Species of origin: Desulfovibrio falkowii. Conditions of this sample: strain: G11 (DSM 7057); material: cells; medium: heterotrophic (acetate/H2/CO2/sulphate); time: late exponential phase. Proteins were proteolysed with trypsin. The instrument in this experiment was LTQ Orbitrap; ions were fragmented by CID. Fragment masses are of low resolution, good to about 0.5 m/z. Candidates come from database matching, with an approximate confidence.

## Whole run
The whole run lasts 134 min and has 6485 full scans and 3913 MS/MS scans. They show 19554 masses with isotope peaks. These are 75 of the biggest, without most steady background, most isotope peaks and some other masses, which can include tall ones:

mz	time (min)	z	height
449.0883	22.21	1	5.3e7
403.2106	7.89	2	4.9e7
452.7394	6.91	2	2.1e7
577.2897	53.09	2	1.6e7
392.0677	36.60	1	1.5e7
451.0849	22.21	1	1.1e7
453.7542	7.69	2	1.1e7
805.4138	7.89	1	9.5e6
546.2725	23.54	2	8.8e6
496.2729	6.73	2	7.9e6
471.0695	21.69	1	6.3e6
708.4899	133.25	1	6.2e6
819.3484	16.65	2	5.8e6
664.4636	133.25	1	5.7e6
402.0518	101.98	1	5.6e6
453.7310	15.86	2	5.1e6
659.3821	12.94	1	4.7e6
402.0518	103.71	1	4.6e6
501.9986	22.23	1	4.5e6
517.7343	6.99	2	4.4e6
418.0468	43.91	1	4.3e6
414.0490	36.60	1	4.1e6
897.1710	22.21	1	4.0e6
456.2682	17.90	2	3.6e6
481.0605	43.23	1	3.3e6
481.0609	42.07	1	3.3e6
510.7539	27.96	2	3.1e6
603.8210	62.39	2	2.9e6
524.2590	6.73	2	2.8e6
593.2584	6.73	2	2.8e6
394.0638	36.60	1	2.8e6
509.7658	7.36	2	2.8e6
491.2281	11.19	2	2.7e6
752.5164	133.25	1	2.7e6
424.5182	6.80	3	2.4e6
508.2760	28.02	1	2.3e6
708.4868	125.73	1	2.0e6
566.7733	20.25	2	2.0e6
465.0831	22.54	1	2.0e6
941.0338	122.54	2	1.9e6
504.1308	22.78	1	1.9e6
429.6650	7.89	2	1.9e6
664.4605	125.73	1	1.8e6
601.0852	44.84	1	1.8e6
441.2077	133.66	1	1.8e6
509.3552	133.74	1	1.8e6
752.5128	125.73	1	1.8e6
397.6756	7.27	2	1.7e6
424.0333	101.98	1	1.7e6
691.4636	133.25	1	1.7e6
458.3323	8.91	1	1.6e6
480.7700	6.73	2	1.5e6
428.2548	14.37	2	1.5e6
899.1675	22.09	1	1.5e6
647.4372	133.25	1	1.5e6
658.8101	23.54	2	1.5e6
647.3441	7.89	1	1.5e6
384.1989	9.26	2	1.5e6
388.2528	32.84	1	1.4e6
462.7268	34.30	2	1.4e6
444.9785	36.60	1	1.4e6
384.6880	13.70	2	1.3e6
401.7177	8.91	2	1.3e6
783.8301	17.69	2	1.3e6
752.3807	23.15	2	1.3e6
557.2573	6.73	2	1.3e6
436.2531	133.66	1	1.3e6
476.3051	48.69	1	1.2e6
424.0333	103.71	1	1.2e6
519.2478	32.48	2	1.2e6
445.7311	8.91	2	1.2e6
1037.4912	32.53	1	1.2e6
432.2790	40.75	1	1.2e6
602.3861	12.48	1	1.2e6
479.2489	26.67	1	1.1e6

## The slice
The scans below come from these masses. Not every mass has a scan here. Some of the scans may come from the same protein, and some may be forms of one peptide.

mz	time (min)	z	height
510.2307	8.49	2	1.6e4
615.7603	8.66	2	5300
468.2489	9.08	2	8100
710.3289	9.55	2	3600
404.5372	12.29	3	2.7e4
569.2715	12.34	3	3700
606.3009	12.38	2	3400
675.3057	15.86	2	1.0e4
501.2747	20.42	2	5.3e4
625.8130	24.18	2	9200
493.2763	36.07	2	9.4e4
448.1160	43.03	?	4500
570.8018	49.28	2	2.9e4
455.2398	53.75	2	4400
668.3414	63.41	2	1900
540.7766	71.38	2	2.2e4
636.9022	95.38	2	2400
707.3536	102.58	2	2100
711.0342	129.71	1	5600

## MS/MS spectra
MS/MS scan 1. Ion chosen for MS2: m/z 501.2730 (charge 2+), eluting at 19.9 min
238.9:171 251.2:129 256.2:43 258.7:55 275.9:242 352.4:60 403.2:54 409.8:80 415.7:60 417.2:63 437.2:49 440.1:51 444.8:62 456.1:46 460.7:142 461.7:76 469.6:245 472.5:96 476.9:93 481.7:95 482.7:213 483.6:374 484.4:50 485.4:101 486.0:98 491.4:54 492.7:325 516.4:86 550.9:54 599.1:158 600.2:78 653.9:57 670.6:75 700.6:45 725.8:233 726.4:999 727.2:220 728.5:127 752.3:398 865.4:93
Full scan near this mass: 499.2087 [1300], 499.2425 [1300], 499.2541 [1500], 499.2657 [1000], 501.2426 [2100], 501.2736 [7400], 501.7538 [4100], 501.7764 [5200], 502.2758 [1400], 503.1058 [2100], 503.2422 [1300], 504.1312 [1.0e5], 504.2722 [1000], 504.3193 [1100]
Candidate: M[Oxidation]QPLLQQK, probable
Annotated peaks: [(275.9, "b2"), (403.2, "y3"), (486.0, "b4"), (516.4, "y4"), (599.1, "b5"), (600.2, "b5+i"), (726.4, "y6")]

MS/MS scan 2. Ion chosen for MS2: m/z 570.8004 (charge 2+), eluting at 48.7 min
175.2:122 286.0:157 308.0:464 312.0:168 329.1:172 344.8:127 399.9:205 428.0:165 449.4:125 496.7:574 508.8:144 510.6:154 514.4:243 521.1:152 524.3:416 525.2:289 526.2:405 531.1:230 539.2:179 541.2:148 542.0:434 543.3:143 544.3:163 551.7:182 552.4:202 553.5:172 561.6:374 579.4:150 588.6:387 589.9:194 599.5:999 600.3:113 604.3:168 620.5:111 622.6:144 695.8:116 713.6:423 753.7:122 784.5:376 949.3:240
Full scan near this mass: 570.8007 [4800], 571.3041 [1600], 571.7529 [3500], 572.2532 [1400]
Candidate: AGDLANPDLVR, secure
Annotated peaks: [(175.2, "y1"), (449.4, "y8²⁺"), (524.3, "b6-H2O"), (561.6, "precursor-H2O²⁺"), (599.5, "y5"), (600.3, "y5+i"), (713.6, "y6"), (784.5, "y7")]

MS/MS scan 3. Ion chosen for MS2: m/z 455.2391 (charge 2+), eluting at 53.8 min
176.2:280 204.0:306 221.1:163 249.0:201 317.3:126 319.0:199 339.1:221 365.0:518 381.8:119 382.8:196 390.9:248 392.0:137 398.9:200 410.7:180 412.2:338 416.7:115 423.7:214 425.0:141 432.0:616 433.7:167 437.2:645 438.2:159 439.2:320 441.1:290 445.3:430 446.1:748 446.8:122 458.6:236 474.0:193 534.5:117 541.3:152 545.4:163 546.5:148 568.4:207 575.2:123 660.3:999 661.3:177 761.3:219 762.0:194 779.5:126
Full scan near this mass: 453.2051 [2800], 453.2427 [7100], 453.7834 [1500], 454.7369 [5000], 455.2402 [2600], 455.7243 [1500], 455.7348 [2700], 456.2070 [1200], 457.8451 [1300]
Candidate: FTDIIDGK at M+1, secure
Annotated peaks: [(204.0, "y2"), (221.1, "a2"), (249.0, "b2"), (319.0, "y3"), (432.0, "y4"), (446.1, "precursor-H2O²⁺"), (545.4, "y5"), (660.3, "y6"), (661.3, "y6+i"), (761.3, "y7")]

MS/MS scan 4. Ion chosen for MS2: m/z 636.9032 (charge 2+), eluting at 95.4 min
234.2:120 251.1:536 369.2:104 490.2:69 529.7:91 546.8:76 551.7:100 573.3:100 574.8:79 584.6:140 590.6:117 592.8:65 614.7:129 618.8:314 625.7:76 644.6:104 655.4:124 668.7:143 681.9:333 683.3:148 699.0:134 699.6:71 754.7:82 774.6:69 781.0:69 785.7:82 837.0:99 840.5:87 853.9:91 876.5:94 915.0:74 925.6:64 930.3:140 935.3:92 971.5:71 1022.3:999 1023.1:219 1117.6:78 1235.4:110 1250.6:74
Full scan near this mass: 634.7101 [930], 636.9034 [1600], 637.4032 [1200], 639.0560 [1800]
Candidate: LHPSVIALVPVK, probable
Annotated peaks: [(251.1, "b2"), (925.6, "y9"), (930.3, "b9"), (1022.3, "y10"), (1023.1, "y10+i")]

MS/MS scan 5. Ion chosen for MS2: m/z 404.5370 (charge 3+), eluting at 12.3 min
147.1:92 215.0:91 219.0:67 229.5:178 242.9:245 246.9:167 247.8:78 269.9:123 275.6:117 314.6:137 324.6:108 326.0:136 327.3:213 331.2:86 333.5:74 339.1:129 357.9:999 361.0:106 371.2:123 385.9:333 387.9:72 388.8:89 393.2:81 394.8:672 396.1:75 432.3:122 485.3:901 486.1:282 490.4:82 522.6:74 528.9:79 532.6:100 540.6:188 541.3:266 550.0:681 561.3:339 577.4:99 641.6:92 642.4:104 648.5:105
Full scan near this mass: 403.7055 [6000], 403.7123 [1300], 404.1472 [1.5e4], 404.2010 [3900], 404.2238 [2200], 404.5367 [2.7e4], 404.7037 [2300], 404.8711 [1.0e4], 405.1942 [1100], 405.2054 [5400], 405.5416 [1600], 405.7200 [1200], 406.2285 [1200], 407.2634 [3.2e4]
Candidate: LEGHNGAGDTLK, probable
Annotated peaks: [(147.1, "y1"), (219.0, "b4²⁺"), (331.2, "y7²⁺ or b7-H2O²⁺"), (485.3, "y10²⁺"), (550.0, "y11²⁺")]

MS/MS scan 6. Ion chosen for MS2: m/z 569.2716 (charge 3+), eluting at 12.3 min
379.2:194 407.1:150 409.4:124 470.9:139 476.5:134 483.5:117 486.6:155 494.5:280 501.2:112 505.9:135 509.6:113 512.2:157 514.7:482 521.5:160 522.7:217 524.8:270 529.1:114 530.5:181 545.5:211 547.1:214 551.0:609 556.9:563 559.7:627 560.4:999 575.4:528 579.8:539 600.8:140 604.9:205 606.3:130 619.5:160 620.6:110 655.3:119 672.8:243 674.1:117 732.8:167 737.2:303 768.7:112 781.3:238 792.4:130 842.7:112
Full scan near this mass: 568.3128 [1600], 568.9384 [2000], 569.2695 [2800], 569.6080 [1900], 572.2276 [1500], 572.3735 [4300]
Candidate: SGSEDAPADKTASAAAGAK at M+1, probable
Annotated peaks: [(529.1, "b6-H2O"), (530.5, "b11²⁺"), (547.1, "b6"), (556.9, "b12-H2O²⁺"), (575.4, "y7"), (579.8, "y13²⁺"), (672.8, "y15²⁺"), (737.2, "y16²⁺"), (781.3, "y17²⁺")]

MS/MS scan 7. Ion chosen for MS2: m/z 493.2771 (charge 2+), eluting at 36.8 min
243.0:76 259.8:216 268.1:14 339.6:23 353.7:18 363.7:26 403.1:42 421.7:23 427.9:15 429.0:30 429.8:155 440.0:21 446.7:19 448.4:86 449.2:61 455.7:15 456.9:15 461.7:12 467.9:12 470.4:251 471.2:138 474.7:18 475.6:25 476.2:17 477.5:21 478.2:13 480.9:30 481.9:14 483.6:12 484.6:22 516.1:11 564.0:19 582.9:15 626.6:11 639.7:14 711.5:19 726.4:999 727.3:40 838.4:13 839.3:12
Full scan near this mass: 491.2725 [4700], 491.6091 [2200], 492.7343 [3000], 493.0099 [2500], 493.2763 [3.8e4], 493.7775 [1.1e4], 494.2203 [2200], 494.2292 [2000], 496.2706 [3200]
Compared with scan 1, this peptide measures about 15.99 Da lighter. The peaks in common include that scan's y3 and y6. Moved by the same mass: scan 1's b2 to 259.8, b4 to 470.4.
Candidate: MQPLLQQK, secure
Annotated peaks: [(243.0, "b2-NH3"), (259.8, "b2"), (363.7, "y6²⁺"), (403.1, "y3"), (470.4, "b4"), (726.4, "y6"), (727.3, "y6+i")]

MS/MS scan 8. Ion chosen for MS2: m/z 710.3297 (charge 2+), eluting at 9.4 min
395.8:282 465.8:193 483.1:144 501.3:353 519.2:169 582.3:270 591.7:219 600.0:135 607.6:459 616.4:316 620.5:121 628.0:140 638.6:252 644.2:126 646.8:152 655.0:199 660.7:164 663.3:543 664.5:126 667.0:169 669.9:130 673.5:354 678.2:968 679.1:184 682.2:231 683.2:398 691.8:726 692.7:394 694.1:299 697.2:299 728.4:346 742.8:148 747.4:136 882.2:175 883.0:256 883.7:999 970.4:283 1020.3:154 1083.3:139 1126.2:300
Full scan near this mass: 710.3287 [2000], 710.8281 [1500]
Candidate: TSSSSSPSADTPAPK, probable
Annotated peaks: [(519.2, "b6-H2O"), (616.4, "y13²⁺"), (628.0, "y6"), (883.7, "y9"), (970.4, "y10")]

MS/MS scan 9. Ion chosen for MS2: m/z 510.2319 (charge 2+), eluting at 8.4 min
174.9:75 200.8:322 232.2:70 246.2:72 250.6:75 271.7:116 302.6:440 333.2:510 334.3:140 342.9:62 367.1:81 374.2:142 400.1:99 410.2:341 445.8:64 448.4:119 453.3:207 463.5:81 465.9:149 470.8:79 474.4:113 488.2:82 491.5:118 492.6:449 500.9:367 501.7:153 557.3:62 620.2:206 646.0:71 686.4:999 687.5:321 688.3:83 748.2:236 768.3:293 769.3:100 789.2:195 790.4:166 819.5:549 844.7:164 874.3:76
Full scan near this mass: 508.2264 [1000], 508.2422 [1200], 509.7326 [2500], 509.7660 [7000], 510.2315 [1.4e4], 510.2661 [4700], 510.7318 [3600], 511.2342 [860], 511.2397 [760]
Candidate: AEAQDMQAR, secure
Annotated peaks: [(174.9, "y1"), (200.8, "b2"), (246.2, "y2"), (374.2, "y3"), (400.1, "b4"), (410.2, "y7²⁺"), (488.2, "y4-NH3"), (500.9, "precursor-H2O²⁺"), (620.2, "y5"), (646.0, "b6"), (748.2, "y6"), (819.5, "y7")]

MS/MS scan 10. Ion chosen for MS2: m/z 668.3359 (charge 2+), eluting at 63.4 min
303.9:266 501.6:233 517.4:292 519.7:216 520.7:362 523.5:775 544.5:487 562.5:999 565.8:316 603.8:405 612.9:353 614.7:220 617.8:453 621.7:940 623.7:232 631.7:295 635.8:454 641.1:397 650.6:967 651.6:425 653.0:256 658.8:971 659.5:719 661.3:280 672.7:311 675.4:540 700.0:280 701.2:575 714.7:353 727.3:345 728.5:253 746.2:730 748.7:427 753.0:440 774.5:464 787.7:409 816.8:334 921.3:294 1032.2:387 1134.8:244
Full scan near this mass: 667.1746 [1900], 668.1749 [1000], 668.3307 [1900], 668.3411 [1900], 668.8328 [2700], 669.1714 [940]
Candidate: SNVNFLAANTER, secure
Annotated peaks: [(303.9, "y2"), (562.5, "b5"), (659.5, "precursor-H2O²⁺"), (661.3, "y6"), (675.4, "b6"), (774.5, "y7"), (921.3, "y8"), (1134.8, "y10")]

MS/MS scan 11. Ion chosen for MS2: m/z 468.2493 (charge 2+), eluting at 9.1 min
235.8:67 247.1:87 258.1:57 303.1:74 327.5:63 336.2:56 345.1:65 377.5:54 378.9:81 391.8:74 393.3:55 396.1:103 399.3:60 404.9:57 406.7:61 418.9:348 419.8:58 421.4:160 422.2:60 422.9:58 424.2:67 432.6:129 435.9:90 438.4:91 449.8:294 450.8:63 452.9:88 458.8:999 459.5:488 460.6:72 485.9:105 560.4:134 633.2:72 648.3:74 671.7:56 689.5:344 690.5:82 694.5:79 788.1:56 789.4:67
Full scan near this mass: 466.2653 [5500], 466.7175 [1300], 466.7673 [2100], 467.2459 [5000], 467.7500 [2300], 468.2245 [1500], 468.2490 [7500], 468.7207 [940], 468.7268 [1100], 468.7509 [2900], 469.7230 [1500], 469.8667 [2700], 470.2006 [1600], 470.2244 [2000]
Candidate: VFEQERK, secure
Annotated peaks: [(247.1, "b2"), (303.1, "y2"), (418.9, "y6²⁺"), (432.6, "y3"), (458.8, "precursor-H2O²⁺"), (560.4, "y4"), (633.2, "b5"), (689.5, "y5"), (690.5, "y5+i"), (789.4, "b6")]

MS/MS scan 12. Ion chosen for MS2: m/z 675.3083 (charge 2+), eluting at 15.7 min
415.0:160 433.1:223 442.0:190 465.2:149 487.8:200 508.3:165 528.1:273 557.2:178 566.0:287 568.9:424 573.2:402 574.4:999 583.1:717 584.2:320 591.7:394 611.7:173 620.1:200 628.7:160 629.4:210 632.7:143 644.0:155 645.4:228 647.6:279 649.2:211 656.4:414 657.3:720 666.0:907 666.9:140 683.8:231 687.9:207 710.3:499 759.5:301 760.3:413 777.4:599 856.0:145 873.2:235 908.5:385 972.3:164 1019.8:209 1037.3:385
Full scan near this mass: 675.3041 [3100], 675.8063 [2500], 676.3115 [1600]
Candidate: LAQEMDANTNSR, secure
Annotated peaks: [(573.2, "b5"), (645.4, "y6-NH3"), (666.0, "precursor-H2O²⁺"), (759.5, "b7"), (777.4, "y7"), (908.5, "y8"), (1037.3, "y9")]

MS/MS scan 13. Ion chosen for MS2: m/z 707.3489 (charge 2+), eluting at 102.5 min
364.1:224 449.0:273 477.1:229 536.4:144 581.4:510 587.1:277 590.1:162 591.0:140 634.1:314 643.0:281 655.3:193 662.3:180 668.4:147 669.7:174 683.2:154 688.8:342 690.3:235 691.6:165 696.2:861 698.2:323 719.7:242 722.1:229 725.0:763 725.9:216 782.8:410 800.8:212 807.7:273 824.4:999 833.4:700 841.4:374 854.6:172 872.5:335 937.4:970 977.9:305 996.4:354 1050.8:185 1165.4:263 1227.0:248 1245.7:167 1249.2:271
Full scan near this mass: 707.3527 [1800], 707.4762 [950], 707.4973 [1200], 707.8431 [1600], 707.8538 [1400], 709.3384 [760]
Candidate: TFDLINEGFTEK, probable
Annotated peaks: [(364.1, "b3"), (477.1, "b4"), (581.4, "y5"), (590.1, "b5"), (698.2, "precursor-H2O²⁺"), (824.4, "y7"), (833.4, "b7"), (937.4, "y8"), (1165.4, "y10")]

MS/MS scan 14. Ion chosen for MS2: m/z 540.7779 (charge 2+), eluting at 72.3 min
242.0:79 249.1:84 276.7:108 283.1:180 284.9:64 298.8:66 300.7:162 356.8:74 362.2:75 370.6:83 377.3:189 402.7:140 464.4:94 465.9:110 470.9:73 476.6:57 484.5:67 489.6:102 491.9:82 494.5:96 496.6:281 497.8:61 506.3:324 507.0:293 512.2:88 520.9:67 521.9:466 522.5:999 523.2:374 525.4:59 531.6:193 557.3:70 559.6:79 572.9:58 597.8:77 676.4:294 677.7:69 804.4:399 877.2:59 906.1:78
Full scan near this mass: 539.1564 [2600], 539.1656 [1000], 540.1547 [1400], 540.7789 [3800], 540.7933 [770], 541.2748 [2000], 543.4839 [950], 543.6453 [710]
Candidate: LYQLDAAMR, probable
Annotated peaks: [(249.1, "a2"), (377.3, "y3 or a3"), (402.7, "y7²⁺"), (484.5, "y8²⁺"), (531.6, "precursor-H2O²⁺"), (676.4, "y6"), (804.4, "y7")]

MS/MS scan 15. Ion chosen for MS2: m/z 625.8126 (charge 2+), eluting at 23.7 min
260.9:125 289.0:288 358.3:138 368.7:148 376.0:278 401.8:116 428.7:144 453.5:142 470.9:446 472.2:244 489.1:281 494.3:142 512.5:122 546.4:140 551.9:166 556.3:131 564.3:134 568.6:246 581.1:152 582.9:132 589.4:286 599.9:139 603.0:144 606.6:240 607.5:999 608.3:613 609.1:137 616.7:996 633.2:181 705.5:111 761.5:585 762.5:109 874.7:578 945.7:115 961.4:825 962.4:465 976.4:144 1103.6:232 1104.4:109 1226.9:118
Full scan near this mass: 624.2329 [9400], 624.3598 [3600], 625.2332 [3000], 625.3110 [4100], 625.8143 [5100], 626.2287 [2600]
Candidate: NC[Propionamide]SIQSTGLQK at M+1, secure
Annotated peaks: [(260.9, "a2"), (289.0, "b2"), (376.0, "b3"), (472.2, "b4-NH3"), (489.1, "b4"), (546.4, "y5"), (616.7, "precursor-H2O²⁺"), (633.2, "y6"), (761.5, "y7"), (762.5, "y7+i"), (874.7, "y8"), (961.4, "y9"), (962.4, "y9+i"), (1103.6, "b10")]

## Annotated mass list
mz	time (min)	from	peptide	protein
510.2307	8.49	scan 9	AEAQDMQAR	rplI
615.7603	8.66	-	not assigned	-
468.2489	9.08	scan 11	VFEQERK	rplI
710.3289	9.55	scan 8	TSSSSSPSADTPAPK	Ribonuclease G (A0ABQ0E9L2)
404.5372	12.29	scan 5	LEGHNGAGDTLK	biotin carboxylase (A0ABQ0EAZ8)
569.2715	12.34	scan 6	SGSEDAPADKTASAAAGAK at M+1	Ribonuclease G (A0ABQ0E9L2)
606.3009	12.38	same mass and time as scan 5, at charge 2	LEGHNGAGDTLK	biotin carboxylase (A0ABQ0EAZ8)
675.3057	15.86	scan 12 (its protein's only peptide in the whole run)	LAQEMDANTNSR	Type II toxin-antitoxin system RelB/DinJ family antitoxin (A0ABQ0EBA4) (rests on one peptide)
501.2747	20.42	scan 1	M[Oxidation]QPLLQQK	Zinc resistance-associated protein (A0ABQ0E9H5)
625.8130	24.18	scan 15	NC[Propionamide]SIQSTGLQK at M+1	biotin carboxylase (A0ABQ0EAZ8)
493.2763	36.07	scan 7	MQPLLQQK	Zinc resistance-associated protein (A0ABQ0E9H5)
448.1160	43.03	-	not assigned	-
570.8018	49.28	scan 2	AGDLANPDLVR	purA
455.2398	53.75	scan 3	FTDIIDGK at M+1	rpoC
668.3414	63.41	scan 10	SNVNFLAANTER	biotin carboxylase (A0ABQ0EAZ8)
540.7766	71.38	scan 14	LYQLDAAMR	Zinc resistance-associated protein (A0ABQ0E9H5)
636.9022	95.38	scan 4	LHPSVIALVPVK	rplI
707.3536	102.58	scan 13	TFDLINEGFTEK	TRAP transporter substrate-binding protein (A0ABQ0E6L5)
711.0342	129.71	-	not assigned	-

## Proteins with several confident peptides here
- Scans 1, 7 and 14: 2 peptides of Zinc resistance-associated protein (Defa_17690, A0ABQ0E9H5). These scans cover residues 62-69 and 105-113 of its 176 residues.
- Scans 4, 9 and 11: 3 peptides of Large ribosomal subunit protein bL9 (rplI, A0ABQ0E4Q3). These scans cover residues 46-52, 63-71 and 132-143 of its 168 residues.
- Scans 5, 10 and 15: 3 peptides of biotin carboxylase (Defa_22240, A0ABQ0EAZ8). These scans cover residues 251-261 and 452-475 of its 479 residues.
- Scans 6 and 8: 2 peptides of Ribonuclease G (Defa_17440, A0ABQ0E9L2). These scans cover residues 59-73 and 198-216 of its 1076 residues.